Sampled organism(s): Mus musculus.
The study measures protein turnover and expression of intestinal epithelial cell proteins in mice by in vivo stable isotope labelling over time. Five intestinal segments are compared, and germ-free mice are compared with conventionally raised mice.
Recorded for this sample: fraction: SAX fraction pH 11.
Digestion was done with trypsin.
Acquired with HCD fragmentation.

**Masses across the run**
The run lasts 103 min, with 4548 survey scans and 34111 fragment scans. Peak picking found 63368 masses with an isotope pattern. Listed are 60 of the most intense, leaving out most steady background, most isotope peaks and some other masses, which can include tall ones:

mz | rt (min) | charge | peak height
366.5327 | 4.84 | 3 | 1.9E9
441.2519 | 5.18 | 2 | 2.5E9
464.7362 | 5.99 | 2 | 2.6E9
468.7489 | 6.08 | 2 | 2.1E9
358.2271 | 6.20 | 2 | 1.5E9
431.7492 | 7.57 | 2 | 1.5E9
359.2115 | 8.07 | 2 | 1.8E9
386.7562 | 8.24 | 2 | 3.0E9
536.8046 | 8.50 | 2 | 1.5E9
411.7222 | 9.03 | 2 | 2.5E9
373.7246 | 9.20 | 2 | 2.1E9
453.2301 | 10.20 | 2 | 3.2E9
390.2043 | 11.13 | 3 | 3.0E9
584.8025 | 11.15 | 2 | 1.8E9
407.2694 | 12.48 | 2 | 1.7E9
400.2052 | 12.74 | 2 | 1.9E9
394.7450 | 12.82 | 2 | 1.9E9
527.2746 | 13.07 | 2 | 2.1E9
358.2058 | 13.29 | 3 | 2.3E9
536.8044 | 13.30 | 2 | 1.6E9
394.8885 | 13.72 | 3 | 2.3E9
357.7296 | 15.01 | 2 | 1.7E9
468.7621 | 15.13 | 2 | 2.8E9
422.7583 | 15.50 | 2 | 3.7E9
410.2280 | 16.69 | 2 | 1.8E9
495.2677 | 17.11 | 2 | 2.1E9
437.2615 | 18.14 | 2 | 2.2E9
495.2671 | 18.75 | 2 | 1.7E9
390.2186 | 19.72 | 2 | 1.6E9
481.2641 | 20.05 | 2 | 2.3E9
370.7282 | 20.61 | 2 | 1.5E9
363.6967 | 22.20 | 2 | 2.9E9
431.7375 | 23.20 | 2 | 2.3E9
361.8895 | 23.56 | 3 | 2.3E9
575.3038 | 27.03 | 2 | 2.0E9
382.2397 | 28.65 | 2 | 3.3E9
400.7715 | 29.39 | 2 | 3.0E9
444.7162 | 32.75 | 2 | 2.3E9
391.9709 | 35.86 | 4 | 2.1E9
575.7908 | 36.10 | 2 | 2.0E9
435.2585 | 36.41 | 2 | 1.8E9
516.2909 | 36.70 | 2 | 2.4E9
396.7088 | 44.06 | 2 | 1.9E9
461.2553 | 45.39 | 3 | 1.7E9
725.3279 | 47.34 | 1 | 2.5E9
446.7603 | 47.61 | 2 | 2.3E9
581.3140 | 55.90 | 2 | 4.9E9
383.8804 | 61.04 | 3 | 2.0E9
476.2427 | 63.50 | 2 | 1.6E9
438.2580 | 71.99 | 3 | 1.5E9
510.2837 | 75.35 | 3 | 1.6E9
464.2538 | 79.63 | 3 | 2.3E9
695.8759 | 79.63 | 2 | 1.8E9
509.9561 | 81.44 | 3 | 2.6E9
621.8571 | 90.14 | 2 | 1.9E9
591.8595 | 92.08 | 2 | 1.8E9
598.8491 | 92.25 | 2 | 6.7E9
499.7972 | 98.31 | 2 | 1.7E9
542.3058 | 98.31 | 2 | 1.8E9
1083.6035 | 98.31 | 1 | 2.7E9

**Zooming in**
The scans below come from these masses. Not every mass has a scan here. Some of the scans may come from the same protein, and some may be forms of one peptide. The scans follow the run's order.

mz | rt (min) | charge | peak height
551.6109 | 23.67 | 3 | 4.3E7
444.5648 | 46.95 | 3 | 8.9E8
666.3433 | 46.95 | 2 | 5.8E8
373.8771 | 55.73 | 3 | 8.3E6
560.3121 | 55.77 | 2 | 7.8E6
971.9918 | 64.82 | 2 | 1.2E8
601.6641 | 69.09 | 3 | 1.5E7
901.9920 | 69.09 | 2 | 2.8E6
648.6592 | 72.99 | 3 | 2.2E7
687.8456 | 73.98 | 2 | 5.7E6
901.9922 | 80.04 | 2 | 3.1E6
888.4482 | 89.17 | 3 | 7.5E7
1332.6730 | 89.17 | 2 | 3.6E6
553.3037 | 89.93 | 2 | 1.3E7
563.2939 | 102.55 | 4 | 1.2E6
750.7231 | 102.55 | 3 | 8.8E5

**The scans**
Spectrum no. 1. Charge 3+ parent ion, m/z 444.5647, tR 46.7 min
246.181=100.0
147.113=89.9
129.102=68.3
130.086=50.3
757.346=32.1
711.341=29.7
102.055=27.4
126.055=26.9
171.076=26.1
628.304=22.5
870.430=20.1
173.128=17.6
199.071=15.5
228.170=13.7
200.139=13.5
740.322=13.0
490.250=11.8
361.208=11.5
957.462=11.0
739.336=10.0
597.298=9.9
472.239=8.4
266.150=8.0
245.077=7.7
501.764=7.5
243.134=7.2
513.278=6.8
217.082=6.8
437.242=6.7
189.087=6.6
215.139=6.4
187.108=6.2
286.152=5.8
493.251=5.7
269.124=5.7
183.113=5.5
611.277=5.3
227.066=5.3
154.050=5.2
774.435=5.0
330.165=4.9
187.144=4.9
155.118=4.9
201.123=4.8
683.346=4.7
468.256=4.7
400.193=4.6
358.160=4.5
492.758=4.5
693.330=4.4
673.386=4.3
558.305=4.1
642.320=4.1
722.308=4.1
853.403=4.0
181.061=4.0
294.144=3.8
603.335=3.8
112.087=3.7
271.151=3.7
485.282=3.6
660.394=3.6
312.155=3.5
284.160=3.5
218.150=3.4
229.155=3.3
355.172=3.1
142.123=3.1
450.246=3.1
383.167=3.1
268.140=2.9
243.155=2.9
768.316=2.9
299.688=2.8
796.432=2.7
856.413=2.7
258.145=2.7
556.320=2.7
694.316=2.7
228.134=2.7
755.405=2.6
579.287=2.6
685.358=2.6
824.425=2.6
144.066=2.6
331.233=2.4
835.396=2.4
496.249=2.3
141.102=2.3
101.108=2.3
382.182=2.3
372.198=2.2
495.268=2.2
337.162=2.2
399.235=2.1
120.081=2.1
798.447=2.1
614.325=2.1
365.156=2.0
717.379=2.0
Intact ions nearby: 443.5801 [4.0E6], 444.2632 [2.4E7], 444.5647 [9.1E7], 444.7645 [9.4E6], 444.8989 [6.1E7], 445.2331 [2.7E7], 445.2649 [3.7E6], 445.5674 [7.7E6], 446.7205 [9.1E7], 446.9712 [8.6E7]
Putative peptide: ESLERNLEDVK, probability 0.99
Source protein: Keratin, type I cytoskeletal 20 (Krt20, Q9D312) (or a close relative)
Marked peaks:
y1	147.113
y2	246.181
y3	361.208
y4	490.250
y5	603.335
y6	717.379
y7^2+	437.242
y8^2+	501.764
y9^2+	558.305
b2	217.082
b3	330.165
y1-H2O	129.102
y1-NH3	130.086
y2-H2O	228.170
y2-NH3	229.155
y4-H2O	472.239
y8-H2O^2+	492.758
y8-NH3^2+	493.251
b2-H2O	199.071
b3-H2O	312.155
b5-H2O	597.298
b6-H2O	711.341
b7-H2O	824.425
a1	102.055
a2	189.087
SL-CO internal	173.128
SL-H2O internal	183.113
NL-CO internal	200.139
SL internal	201.123
LE-CO internal	215.139
ED-H2O internal	227.066
NL internal	228.134
LE internal	243.134
RN-CO internal	243.155
ED internal	245.077
ER-H2O internal	268.140
RN internal	271.151
ER internal	286.152
LED internal	358.160
ERN-H2O internal	382.182
LER internal	399.235
ERN internal	400.193
LERN internal	513.278
imm K	101.108
imm R-NH3	112.087

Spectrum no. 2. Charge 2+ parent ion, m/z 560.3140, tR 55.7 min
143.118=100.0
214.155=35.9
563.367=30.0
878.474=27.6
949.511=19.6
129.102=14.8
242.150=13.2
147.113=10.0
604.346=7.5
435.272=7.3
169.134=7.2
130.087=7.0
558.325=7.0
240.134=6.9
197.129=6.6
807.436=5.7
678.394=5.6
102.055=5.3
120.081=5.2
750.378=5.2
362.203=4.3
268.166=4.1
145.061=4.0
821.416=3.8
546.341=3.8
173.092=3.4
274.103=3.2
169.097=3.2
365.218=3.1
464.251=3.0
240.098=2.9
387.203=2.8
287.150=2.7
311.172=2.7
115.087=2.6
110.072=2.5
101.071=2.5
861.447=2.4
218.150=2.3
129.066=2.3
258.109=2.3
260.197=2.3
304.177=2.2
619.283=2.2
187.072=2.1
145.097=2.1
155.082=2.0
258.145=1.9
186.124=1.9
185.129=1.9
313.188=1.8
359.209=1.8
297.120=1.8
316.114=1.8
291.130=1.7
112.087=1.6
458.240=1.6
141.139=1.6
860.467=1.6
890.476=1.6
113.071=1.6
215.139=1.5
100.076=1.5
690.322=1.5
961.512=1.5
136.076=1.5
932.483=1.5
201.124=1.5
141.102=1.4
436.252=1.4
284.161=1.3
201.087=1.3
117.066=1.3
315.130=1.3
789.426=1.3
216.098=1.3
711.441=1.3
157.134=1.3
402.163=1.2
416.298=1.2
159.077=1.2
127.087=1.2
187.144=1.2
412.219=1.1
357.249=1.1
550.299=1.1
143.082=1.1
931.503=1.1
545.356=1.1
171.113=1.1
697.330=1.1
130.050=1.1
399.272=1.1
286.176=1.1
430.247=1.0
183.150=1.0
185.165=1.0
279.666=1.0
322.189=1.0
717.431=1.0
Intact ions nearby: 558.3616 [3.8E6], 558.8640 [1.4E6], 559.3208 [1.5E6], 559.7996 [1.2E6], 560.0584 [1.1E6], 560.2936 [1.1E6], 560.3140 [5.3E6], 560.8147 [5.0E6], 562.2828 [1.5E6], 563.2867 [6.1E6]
Putative peptide: [Carbamidomethyl]-LAAEDFRLK, probability 0.85
Source protein: Keratin, type I cytoskeletal 20 (Krt20, Q9D312) (or a close relative)
Marked peaks:
y1	147.113
y2	260.197
y3	416.298
y4	563.367
y5	678.394
y6	807.436
y7	878.474
y8	949.511
b1	171.113
b2	242.150
b3	313.188
y1-H2O	129.102
y1-NH3	130.087
y3-NH3	399.272
y4-H2O	545.356
y4-NH3	546.341
y6-H2O	789.426
y7-H2O	860.467
y7-NH3	861.447
y8-H2O	931.503
y8-NH3	932.483
a1	143.118
a2	214.155
AA-CO internal	115.087
AA internal	143.082
AE-CO internal	173.092
AE internal	201.087
FR internal	304.177
AED internal	316.114
imm E	102.055
imm R-NH3	112.087
imm F	120.081

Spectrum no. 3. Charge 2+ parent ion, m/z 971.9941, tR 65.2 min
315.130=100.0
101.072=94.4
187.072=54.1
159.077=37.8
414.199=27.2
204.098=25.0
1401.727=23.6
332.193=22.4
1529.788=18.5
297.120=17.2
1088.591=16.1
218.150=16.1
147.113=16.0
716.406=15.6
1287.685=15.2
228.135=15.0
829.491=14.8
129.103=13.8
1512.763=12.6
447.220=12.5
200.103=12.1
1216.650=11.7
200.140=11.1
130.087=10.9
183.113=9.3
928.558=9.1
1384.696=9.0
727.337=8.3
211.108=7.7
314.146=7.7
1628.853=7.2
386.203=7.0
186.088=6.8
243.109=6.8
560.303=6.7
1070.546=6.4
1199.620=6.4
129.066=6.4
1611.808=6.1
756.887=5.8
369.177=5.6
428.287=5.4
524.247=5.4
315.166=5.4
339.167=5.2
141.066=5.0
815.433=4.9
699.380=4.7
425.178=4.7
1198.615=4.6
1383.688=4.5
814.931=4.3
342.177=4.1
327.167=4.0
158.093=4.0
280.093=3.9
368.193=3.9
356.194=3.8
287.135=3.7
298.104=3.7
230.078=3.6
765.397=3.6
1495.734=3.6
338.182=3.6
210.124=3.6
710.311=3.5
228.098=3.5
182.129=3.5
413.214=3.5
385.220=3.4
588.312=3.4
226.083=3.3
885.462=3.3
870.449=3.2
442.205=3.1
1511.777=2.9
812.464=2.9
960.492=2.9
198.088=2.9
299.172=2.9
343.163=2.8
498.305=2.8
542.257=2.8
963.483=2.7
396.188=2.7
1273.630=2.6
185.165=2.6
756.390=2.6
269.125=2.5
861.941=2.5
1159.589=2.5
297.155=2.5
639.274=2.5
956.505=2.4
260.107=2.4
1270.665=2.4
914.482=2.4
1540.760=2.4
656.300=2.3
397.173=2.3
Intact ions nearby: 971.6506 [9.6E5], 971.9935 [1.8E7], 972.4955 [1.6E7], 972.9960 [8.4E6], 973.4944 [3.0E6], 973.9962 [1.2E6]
Putative peptide: DAQVQNAQC[Carbamidomethyl]VLRIDNAK, probability 0.99
Source protein: Keratin, type I cytoskeletal 20 (Krt20, Q9D312) (or a close relative)
Marked peaks:
y1	147.113
y2	218.150
y3	332.193
y4	447.220
y5	560.303
y6	716.406
y7	829.491
y8	928.558
y9	1088.591
y10	1216.650
y11	1287.685
y12	1401.727
y13	1529.788
y13^2+	765.397
y14	1628.853
y14^2+	814.931
y16^2+	914.482
b2	187.072
b3	315.130
b4	414.199
b5	542.257
b6	656.300
b7	727.337
b12	1383.688
y1-H2O	129.103
y1-NH3	130.087
y2-H2O	200.140
y3-NH3	315.166
y6-NH3	699.380
y7-NH3	812.464
y10-NH3	1199.620
y11-NH3	1270.665
y12-NH3	1384.696
y13-H2O	1511.777
y13-NH3	1512.763
y13-H2O^2+	756.390
y13-NH3^2+	756.887
y15-NH3^2+	870.449
b3-H2O	297.120
b3-NH3	298.104
b4-H2O	396.188
b4-NH3	397.173
b5-H2O	524.247
b6-NH3	639.274
b7-NH3	710.311
a2	159.077
a3	287.135
a4	386.203
parent-NH3^2+	963.483
NA-CO internal	158.093
NA internal	186.088
AQ internal	200.103
QV internal	228.135
DN internal	230.078
QN internal	243.109
C[Carbamidomethyl]V internal	260.107
AQV internal	299.172
QNA internal	314.146
VQN internal	342.177
IDN internal	343.163
QVQ internal	356.194
RID internal	385.220
VQNA internal	413.214
QNAQ internal	442.205
LRID internal	498.305
imm Q	101.072
y14^2+ isotope	815.433

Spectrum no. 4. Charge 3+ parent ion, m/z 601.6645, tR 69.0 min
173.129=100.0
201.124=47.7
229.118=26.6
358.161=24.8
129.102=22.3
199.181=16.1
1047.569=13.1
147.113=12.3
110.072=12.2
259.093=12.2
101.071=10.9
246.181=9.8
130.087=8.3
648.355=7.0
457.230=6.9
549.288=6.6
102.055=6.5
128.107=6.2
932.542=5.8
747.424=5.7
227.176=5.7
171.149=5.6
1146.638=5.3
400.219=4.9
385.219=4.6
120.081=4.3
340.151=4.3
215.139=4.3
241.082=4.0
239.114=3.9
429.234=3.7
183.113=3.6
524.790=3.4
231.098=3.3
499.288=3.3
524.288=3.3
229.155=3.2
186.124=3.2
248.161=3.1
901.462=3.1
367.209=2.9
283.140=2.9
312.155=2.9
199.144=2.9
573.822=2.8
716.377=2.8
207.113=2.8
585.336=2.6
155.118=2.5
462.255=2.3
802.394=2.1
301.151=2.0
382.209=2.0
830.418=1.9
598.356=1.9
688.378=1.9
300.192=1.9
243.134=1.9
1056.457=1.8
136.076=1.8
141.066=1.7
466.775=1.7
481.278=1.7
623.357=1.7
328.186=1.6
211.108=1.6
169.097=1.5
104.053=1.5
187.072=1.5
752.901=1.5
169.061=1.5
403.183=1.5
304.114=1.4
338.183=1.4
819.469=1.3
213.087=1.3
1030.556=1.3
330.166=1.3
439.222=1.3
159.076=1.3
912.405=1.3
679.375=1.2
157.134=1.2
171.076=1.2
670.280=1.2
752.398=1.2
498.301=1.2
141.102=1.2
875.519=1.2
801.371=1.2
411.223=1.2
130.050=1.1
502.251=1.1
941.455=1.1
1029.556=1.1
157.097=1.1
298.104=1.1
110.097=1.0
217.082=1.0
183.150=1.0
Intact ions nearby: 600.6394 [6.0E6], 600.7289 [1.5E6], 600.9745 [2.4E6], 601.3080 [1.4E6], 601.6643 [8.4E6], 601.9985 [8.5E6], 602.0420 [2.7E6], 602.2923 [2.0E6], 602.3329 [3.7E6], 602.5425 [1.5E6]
Putative peptide: TVVEEVVDGKVVSSEVK, probability 0.99
Source protein: Keratin, type I cytoskeletal 20 (Krt20, Q9D312) (or a close relative)
Marked peaks:
y1	147.113
y2	246.181
y4	462.255
y5	549.288
y6	648.355
y7	747.424
y8	875.519
y9	932.542
y9^2+	466.775
y10	1047.569
y10^2+	524.288
y11	1146.638
y11^2+	573.822
y12^2+	623.357
y14^2+	752.398
b2	201.124
b3	300.192
b4	429.234
y1-H2O	129.102
y1-NH3	130.087
y2-NH3	229.155
y10-H2O	1029.556
b2-H2O	183.113
b4-H2O	411.223
a2	173.129
VV-CO internal	171.149
GK internal	186.124
VV internal	199.144
VE-H2O internal	211.108
SE internal	217.082
VE internal	229.118
EE-CO internal	231.098
EE-H2O internal	241.082
EE internal	259.093
DGK internal	301.151
SSE internal	304.114
VVE internal	328.186
VEE-H2O internal	340.151
VEE internal	358.161
VDGK internal	400.219
VSSE internal	403.183
VVEE internal	457.230
imm E	102.055
y10^2+ isotope	524.790
y14^2+ isotope	752.901
y10-H2O isotope	1030.556

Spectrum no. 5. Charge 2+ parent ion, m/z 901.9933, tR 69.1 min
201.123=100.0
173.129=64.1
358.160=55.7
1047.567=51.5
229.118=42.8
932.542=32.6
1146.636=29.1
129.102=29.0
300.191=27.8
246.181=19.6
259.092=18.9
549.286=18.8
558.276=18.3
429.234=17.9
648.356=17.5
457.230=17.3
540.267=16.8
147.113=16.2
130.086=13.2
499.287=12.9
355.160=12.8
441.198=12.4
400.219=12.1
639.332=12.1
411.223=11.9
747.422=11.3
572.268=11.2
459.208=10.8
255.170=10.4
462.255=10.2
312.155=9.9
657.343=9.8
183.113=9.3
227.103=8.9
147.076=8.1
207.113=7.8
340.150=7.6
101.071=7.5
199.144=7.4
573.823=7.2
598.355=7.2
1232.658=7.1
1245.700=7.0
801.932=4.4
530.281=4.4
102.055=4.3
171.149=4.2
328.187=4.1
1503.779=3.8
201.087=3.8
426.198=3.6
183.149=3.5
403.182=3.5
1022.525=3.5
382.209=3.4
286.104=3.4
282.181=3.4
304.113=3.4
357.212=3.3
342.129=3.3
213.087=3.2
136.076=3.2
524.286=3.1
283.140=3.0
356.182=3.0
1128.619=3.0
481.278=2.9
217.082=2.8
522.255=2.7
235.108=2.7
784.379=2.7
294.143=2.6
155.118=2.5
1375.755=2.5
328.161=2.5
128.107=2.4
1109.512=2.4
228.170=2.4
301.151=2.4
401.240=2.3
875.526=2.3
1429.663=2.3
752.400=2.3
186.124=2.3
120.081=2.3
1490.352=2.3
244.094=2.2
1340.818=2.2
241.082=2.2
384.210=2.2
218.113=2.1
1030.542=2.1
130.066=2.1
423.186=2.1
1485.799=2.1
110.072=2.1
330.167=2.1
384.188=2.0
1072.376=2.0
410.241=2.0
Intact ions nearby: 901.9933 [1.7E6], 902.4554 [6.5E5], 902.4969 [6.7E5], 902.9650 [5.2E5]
The same neutral mass as scan 4, at another charge and at about the same time. Recurring here: that scan's y7, y8, y9, y10, y10^2+, y11, y11^2+ and y14^2+.
Putative peptide: TVVEEVVDGKVVSSEVK, probability 0.99
Source protein: Keratin, type I cytoskeletal 20 (Krt20, Q9D312) (or a close relative)
Marked peaks:
y1	147.113
y2	246.181
y4	462.255
y5	549.286
y6	648.356
y7	747.422
y8	875.526
y9	932.542
y10	1047.567
y10^2+	524.286
y11	1146.636
y11^2+	573.823
y12	1245.700
y14	1503.779
y14^2+	752.400
y15^2+	801.932
b2	201.123
b3	300.191
b4	429.234
b5	558.276
b6	657.343
y1-H2O	129.102
y1-NH3	130.086
y2-H2O	228.170
y3-H2O	357.212
y10-NH3	1030.542
y11-H2O	1128.619
b2-H2O	183.113
b3-H2O	282.181
b4-H2O	411.223
b5-H2O	540.267
b6-H2O	639.332
a2	173.129
a4	401.240
a5	530.281
VV-CO internal	171.149
GK internal	186.124
VV internal	199.144
SE internal	217.082
VE internal	229.118
EE-H2O internal	241.082
EE internal	259.092
SSE-H2O internal	286.104
DGK internal	301.151
SSE internal	304.113
VVE internal	328.187
VEE-H2O internal	340.150
VEE internal	358.160
VDGK internal	400.219
VSSE internal	403.182
VVEE internal	457.230
imm E	102.055

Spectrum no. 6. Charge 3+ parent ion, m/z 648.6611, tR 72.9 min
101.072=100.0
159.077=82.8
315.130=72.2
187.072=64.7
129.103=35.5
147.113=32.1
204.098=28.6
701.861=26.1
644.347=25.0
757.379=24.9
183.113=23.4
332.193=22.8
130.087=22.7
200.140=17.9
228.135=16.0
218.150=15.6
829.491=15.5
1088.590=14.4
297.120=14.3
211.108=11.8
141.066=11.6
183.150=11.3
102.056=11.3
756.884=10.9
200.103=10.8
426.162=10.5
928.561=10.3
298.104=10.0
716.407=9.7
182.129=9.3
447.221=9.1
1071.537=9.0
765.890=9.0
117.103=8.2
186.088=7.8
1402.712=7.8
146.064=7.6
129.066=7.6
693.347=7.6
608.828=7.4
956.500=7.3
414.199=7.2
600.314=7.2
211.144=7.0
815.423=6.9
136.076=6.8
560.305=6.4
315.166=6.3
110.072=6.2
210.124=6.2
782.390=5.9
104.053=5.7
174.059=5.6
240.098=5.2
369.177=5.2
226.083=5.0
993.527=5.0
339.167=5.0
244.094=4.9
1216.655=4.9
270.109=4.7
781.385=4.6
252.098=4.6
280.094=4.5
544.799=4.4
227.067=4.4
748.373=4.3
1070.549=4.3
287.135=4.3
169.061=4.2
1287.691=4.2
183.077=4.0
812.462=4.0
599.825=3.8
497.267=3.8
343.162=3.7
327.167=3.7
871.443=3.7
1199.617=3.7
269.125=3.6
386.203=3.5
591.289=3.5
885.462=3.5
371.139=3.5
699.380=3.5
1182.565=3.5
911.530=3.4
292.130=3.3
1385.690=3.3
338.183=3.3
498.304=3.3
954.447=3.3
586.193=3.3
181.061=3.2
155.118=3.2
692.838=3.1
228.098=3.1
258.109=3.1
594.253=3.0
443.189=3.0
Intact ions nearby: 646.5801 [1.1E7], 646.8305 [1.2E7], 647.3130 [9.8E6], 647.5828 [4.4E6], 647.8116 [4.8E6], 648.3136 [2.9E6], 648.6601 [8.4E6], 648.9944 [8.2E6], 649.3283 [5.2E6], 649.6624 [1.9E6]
Relative to scan 3, the neutral mass is about 0.99 Da heavier. The peaks in common include scan 3's y4, y5, y6, y7, y8, y9, y10 and y11. Moved by the same mass, divided by the ion's charge: that scan's y12 to 1402.712, y13^2+ to 765.890, y14^2+ to 815.423.
Putative peptide: DAQVQN[Deamidated]AQC[Carbamidomethyl]VLRIDNAK, probability 0.99
Source protein: Keratin, type I cytoskeletal 20 (Krt20, Q9D312) (or a close relative)
Marked peaks:
y1	147.113
y2	218.150
y3	332.193
y4	447.221
y5	560.305
y6	716.407
y7	829.491
y8	928.561
y9	1088.590
y9^2+	544.799
y10	1216.655
y10^2+	608.828
y11	1287.691
y11^2+	644.347
y12	1402.712
y12^2+	701.861
y13^2+	765.890
y14^2+	815.423
b2	187.072
b3	315.130
b4	414.199
b12^2+	692.838
y1-H2O	129.103
y1-NH3	130.087
y2-H2O	200.140
y3-NH3	315.166
y6-NH3	699.380
y7-NH3	812.462
y8-NH3	911.530
y10-NH3	1199.617
y10-H2O^2+	599.825
y10-NH3^2+	600.314
y12-NH3	1385.690
y12-NH3^2+	693.347
y13-H2O^2+	756.884
y13-NH3^2+	757.379
b2-H2O	169.061
b3-H2O	297.120
b3-NH3	298.104
a2	159.077
a3	287.135
a4	386.203
NA internal	186.088
AQ internal	200.103
QV internal	228.135
QN[Deamidated] internal	244.094
VQN[Deamidated] internal	343.162
QN[Deamidated]AQ internal	443.189
LRID internal	498.304
imm Q	101.072

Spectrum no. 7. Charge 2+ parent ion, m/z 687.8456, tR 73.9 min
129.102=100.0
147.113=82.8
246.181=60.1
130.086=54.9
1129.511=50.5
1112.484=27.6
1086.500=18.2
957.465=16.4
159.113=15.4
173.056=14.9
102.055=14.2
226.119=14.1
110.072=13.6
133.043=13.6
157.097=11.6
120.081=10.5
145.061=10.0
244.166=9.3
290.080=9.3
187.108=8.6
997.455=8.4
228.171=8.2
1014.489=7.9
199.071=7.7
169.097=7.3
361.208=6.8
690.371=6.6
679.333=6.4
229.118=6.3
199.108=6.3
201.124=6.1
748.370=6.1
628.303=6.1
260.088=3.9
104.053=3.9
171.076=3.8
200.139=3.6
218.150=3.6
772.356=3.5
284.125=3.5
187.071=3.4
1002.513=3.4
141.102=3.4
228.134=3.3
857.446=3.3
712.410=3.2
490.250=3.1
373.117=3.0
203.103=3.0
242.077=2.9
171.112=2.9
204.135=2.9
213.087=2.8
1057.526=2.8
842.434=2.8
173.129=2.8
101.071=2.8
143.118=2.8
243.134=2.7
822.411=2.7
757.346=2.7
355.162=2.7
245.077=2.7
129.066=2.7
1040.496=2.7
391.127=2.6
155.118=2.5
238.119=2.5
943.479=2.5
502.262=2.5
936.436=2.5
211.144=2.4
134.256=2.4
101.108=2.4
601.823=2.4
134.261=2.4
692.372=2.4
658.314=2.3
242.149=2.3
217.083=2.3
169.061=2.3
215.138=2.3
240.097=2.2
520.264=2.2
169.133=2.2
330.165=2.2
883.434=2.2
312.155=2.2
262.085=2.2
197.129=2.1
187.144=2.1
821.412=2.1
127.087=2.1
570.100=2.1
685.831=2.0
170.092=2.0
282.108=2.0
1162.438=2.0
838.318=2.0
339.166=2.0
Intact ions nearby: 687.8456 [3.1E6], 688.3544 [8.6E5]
Against scan 1, this peptide measures about 43.00 Da heavier. Shared peaks include that scan's y1, y2, y3 and y4. Moved by the same mass: that scan's b2 to 260.088.
Putative peptide: [Carbamyl]-ESLERNLEDVK, probability 0.90
Source protein: Keratin, type I cytoskeletal 20 (Krt20, Q9D312) (or a close relative)
Marked peaks:
y1	147.113
y2	246.181
y3	361.208
y4	490.250
y8	1002.513
y10^2+	601.823
b1	173.056
b2	260.088
b5	658.314
b6	772.356
b8	1014.489
b9	1129.511
y1-H2O	129.102
y1-NH3	130.086
y2-H2O	228.171
b2-H2O	242.077
b3-H2O	355.162
b8-NH3	997.455
b9-NH3	1112.484
a1	145.061
parent-NH3^2+	679.333
SL-CO internal	173.129
NL-CO internal	200.139
SL internal	201.124
LE-CO internal	215.138
ED-CO internal	217.083
NL internal	228.134
LE internal	243.134
ED internal	245.077
SLE-H2O internal	312.155
SLE internal	330.165
imm K	101.108
imm E	102.055

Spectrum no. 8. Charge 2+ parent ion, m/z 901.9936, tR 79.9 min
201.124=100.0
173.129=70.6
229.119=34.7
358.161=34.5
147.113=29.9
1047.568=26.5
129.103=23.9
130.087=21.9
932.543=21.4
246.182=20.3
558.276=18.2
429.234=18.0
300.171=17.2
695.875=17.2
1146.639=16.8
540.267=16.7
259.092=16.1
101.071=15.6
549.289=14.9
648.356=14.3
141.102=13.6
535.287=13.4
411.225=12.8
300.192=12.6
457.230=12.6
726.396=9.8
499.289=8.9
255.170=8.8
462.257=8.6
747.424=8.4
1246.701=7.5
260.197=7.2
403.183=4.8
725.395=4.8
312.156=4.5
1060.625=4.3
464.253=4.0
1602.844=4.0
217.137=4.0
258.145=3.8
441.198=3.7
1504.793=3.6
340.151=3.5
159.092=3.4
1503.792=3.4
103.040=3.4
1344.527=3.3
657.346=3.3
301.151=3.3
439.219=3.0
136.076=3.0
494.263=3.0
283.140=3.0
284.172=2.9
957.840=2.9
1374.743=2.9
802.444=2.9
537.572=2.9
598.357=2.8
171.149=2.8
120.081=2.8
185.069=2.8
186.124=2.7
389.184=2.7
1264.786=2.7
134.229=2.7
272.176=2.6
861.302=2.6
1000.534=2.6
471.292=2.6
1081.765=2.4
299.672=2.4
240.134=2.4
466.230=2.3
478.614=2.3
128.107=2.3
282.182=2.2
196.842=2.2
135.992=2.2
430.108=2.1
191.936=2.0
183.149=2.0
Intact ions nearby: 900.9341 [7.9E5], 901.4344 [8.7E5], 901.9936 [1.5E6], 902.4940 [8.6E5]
Same precursor as scan 5, but 11 min later. The peaks in common include scan 5's y4, y5, y6, y7, y9, y10, y11 and y14.
Putative peptide: TVVEEVVDGKVVSSEVK, probability 0.99
Source protein: Keratin, type I cytoskeletal 20 (Krt20, Q9D312) (or a close relative)
Marked peaks:
y1	147.113
y2	246.182
y4	462.257
y5	549.289
y6	648.356
y7	747.424
y9	932.543
y10	1047.568
y11	1146.639
y13	1374.743
y14	1503.792
b2	201.124
b3	300.192
b4	429.234
b5	558.276
b6	657.346
y1-H2O	129.103
y1-NH3	130.087
b3-H2O	282.182
b4-H2O	411.225
b5-H2O	540.267
a2	173.129
GK internal	186.124
VE internal	229.119
EE internal	259.092
DGK internal	301.151
VEE-H2O internal	340.151
VEE internal	358.161
VSSE internal	403.183
VVEE internal	457.230
y14 isotope	1504.793

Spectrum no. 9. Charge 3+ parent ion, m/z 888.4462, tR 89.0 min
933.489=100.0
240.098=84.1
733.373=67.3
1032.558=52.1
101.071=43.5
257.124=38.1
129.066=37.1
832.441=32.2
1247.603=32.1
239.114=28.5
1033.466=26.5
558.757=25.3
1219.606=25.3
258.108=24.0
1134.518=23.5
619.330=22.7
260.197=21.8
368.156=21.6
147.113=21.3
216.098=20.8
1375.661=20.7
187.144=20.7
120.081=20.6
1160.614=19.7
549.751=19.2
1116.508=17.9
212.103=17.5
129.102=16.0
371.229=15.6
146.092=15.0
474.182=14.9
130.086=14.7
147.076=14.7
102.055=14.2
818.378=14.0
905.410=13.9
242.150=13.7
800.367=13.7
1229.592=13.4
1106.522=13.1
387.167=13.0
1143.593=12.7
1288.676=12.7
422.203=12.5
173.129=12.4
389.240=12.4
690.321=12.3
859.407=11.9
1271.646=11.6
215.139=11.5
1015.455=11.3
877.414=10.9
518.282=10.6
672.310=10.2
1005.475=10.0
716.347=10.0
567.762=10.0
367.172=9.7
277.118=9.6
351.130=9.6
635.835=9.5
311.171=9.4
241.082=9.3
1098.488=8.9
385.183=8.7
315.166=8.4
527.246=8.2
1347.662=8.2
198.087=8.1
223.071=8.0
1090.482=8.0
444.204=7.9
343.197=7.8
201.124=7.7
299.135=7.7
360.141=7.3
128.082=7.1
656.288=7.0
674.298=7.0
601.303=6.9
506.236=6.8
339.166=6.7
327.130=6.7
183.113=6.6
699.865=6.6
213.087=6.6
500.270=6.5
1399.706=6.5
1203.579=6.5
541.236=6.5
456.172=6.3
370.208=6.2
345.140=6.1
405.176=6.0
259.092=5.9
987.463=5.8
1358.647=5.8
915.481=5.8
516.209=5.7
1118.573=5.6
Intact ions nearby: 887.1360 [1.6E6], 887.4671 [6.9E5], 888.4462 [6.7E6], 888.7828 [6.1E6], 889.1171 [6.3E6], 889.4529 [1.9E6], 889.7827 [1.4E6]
Putative peptide: EQFERQSQTLQQQVTVNTEELK, probability 0.99
Source protein: Keratin, type I cytoskeletal 20 (Krt20, Q9D312) (or a close relative)
Marked peaks:
y1	147.113
y2	260.197
y3	389.240
y4	518.282
y5	619.330
y6	733.373
y7	832.441
y8	933.489
y9	1032.558
y10	1160.614
y11	1288.676
b2	258.108
b3	405.176
b5	690.321
b6	818.378
b7	905.410
b8	1033.466
b9	1134.518
b9^2+	567.762
b10	1247.603
b11	1375.661
y1-H2O	129.102
y1-NH3	130.086
y3-H2O	371.229
y4-H2O	500.270
y6-NH3	716.347
y8-H2O	915.481
y10-NH3	1143.593
y11-NH3	1271.646
y11-H2O^2+	635.835
y12-NH3	1399.706
y12-H2O^2+	699.865
b2-H2O	240.098
b2-NH3	241.082
b3-H2O	387.167
b4-H2O	516.209
b5-H2O	672.310
b6-H2O	800.367
b7-H2O^2+	444.204
b8-H2O	1015.455
b9-H2O	1116.508
b9-H2O^2+	558.757
b10-H2O	1229.592
a1	102.055
a7	877.414
a8	1005.475
a9	1106.522
a10	1219.606
a11	1347.662
VT-CO internal	173.129
VT-H2O internal	183.113
TL-CO internal	187.144
QS-H2O internal	198.087
VT internal	201.124
TL internal	215.139
QS internal	216.098
LQ internal	242.150
QQ internal	257.124
EE internal	259.092
FE internal	277.118
TVN internal	315.166
NTE-H2O internal	327.130
QTL internal	343.197
NTE internal	345.140
TEE internal	360.141
LQQ internal	370.208
QQQ internal	385.183
NTEE internal	474.182
imm Q	101.071
imm F	120.081

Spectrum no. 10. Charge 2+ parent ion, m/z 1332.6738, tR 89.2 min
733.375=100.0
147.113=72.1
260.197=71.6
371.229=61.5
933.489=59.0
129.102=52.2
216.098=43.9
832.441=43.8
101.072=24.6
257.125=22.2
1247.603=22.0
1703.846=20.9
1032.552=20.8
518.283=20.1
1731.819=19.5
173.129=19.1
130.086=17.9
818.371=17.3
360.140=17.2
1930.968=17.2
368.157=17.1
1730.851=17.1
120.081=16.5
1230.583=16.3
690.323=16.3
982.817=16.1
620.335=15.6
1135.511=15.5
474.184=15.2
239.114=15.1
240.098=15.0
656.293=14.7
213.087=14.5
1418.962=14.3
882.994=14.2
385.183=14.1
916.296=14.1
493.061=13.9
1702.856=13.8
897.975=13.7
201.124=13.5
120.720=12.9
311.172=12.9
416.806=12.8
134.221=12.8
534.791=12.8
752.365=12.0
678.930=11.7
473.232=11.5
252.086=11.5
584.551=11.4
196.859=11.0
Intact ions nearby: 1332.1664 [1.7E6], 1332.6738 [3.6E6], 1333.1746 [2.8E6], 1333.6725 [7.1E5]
Putative peptide: EQFERQSQTLQQQVTVNTEELK selected as M+1, probability 0.99
Source protein: Keratin, type I cytoskeletal 20 (Krt20, Q9D312) (or a close relative)
Marked peaks:
y1	147.113
y2	260.197
y4	518.283
y6	733.375
y7	832.441
y8	933.489
y9	1032.552
b5	690.323
b6	818.371
b10	1247.603
b12^2+	752.365
b14	1730.851
b16	1930.968
y1-H2O	129.102
y1-NH3	130.086
y3-H2O	371.229
b2-H2O	240.098
b10-NH3	1230.583
a14	1702.856
VT-CO internal	173.129
VT internal	201.124
QS internal	216.098
QQ internal	257.125
TEE internal	360.140
QQQ internal	385.183
NTEE internal	474.184
imm Q	101.072
imm F	120.081
a14 isotope	1703.846

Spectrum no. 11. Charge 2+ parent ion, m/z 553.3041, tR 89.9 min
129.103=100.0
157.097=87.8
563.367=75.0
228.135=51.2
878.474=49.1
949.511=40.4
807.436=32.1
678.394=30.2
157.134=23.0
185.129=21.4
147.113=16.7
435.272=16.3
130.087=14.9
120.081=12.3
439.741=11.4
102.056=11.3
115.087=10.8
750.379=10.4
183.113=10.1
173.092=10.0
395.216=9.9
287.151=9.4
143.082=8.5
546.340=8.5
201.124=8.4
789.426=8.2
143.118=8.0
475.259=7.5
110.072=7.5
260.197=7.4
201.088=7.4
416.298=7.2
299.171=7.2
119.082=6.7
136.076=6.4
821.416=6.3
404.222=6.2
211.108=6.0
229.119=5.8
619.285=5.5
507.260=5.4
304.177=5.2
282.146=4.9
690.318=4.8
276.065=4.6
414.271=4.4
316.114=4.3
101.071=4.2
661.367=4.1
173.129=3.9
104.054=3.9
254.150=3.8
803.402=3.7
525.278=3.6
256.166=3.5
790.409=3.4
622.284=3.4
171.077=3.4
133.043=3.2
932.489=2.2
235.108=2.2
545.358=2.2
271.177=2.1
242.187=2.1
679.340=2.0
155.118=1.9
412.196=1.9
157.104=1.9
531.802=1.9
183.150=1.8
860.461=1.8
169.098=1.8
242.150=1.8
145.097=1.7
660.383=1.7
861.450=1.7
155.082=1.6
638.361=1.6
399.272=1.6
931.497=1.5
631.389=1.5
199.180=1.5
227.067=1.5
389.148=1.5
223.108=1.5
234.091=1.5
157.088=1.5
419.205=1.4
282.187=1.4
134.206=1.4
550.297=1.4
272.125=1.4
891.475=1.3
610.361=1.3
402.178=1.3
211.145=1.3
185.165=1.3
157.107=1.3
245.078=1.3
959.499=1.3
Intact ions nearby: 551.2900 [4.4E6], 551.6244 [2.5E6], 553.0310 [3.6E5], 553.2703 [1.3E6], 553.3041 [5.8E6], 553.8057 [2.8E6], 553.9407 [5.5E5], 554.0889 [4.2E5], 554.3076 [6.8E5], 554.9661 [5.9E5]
Relative to scan 2, this peptide measures about 14.02 Da lighter. Recurring here: scan 2's y1, y2, y3, y4, y5, y6, y7 and y8. Moved by the same mass: that scan's b1 to 157.097, b2 to 228.135, b3 to 299.171.
Putative peptide: [Carbamyl]-LAAEDFRLK, probability 0.85
Source protein: Keratin, type I cytoskeletal 20 (Krt20, Q9D312) (or a close relative)
Marked peaks:
y1	147.113
y2	260.197
y3	416.298
y4	563.367
y4^2+	282.187
y5	678.394
y6	807.436
y6^2+	404.222
y7	878.474
y7^2+	439.741
y8	949.511
y8^2+	475.259
b1	157.097
b2	228.135
b3	299.171
b8	959.499
y1-NH3	130.087
y2-H2O	242.187
y3-NH3	399.272
y4-H2O	545.358
y4-NH3	546.340
y5-H2O	660.383
y5-NH3	661.367
y6-H2O	789.426
y6-NH3	790.409
y6-H2O^2+	395.216
y7-H2O	860.461
y7-NH3	861.450
y8-H2O	931.497
y8-NH3	932.489
a1	129.103
a3	271.177
AA-CO internal	115.087
AA internal	143.082
AE-CO internal	173.092
AE internal	201.088
ED-H2O internal	227.067
ED internal	245.078
AAE internal	272.125
FR internal	304.177
AED internal	316.114
DFR internal	419.205
imm E	102.056
imm F	120.081

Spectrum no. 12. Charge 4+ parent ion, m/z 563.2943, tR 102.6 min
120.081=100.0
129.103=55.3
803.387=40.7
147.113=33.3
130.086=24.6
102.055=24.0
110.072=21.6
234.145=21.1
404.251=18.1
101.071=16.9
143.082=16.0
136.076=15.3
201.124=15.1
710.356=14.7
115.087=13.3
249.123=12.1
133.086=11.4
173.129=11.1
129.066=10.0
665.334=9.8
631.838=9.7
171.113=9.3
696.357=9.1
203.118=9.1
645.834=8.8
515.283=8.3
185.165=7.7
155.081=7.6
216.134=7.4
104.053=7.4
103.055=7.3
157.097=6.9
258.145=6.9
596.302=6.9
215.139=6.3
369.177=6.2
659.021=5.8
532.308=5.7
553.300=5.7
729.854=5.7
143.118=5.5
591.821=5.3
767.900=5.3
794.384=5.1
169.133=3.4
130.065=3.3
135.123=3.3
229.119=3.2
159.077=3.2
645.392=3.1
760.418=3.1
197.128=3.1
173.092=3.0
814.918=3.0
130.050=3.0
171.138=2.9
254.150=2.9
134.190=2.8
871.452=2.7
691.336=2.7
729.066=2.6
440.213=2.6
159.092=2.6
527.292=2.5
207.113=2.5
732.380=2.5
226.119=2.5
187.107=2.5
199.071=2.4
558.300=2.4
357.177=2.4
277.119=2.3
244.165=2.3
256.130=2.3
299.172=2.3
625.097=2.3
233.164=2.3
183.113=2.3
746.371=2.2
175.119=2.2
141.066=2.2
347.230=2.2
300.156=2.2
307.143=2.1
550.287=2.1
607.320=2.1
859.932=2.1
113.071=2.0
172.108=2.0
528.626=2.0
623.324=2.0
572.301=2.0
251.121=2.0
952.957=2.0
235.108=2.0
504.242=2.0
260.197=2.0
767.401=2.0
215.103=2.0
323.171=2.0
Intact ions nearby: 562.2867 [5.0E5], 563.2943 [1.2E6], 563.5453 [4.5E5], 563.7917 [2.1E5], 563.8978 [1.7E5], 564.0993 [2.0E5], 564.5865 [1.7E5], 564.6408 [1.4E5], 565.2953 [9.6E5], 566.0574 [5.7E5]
Putative peptide: FETERGMRIAVEADLQGLSK, probability 0.99
Source protein: Keratin, type I cytoskeletal 20 (Krt20, Q9D312) (or a close relative)
Marked peaks:
y1	147.113
y2	234.145
y3	347.230
y4	404.251
y5	532.308
y6	645.392
y7	760.418
b2	277.119
b8^2+	504.242
b10^2+	596.302
b11^2+	645.834
b12^2+	710.356
b14^2+	803.387
b15^2+	859.932
y1-H2O	129.103
y1-NH3	130.086
y2-H2O	216.134
y5-NH3	515.283
y5-NH3^2+	258.145
b14-H2O^2+	794.384
a2	249.123
AV-CO internal	143.118
AV internal	171.113
LS-CO internal	173.129
LS-H2O internal	183.113
LS internal	201.124
VE internal	229.119
LQG internal	299.172
AVE internal	300.156
DLQ internal	357.177
imm Q	101.071
imm E	102.055
imm M	104.053
imm F	120.081

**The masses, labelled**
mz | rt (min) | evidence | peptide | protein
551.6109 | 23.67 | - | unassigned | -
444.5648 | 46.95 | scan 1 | ESLERNLEDVK | Krt20 (or a close relative)
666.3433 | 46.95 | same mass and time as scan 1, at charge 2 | ESLERNLEDVK | Krt20 (or a close relative)
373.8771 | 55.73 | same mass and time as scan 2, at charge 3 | [Carbamidomethyl]-LAAEDFRLK | Krt20 (or a close relative)
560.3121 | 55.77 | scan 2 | [Carbamidomethyl]-LAAEDFRLK | Krt20 (or a close relative)
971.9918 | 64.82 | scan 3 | DAQVQNAQC[Carbamidomethyl]VLRIDNAK | Krt20 (or a close relative)
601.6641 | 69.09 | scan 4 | TVVEEVVDGKVVSSEVK | Krt20 (or a close relative)
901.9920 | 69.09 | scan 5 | TVVEEVVDGKVVSSEVK | Krt20 (or a close relative)
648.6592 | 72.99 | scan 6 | DAQVQN[Deamidated]AQC[Carbamidomethyl]VLRIDNAK | Krt20 (or a close relative)
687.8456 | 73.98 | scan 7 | [Carbamyl]-ESLERNLEDVK | Krt20 (or a close relative)
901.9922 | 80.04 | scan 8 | TVVEEVVDGKVVSSEVK | Krt20 (or a close relative)
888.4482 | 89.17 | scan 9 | EQFERQSQTLQQQVTVNTEELK | Krt20 (or a close relative)
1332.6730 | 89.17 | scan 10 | EQFERQSQTLQQQVTVNTEELK selected as M+1 | Krt20 (or a close relative)
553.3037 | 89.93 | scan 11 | [Carbamyl]-LAAEDFRLK | Krt20 (or a close relative)
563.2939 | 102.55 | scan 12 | FETERGMRIAVEADLQGLSK | Krt20 (or a close relative)
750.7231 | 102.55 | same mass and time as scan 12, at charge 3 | FETERGMRIAVEADLQGLSK | Krt20 (or a close relative)

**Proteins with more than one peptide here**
- Scans 1, 2, 3, 4, 5, 6, 7, 8, 9, 10, 11 and 12: 6 peptides of Keratin, type I cytoskeletal 20 (Krt20, Q9D312). These scans cover residues 140-185, 266-287, 315-325 and 409-425 of its 431 residues.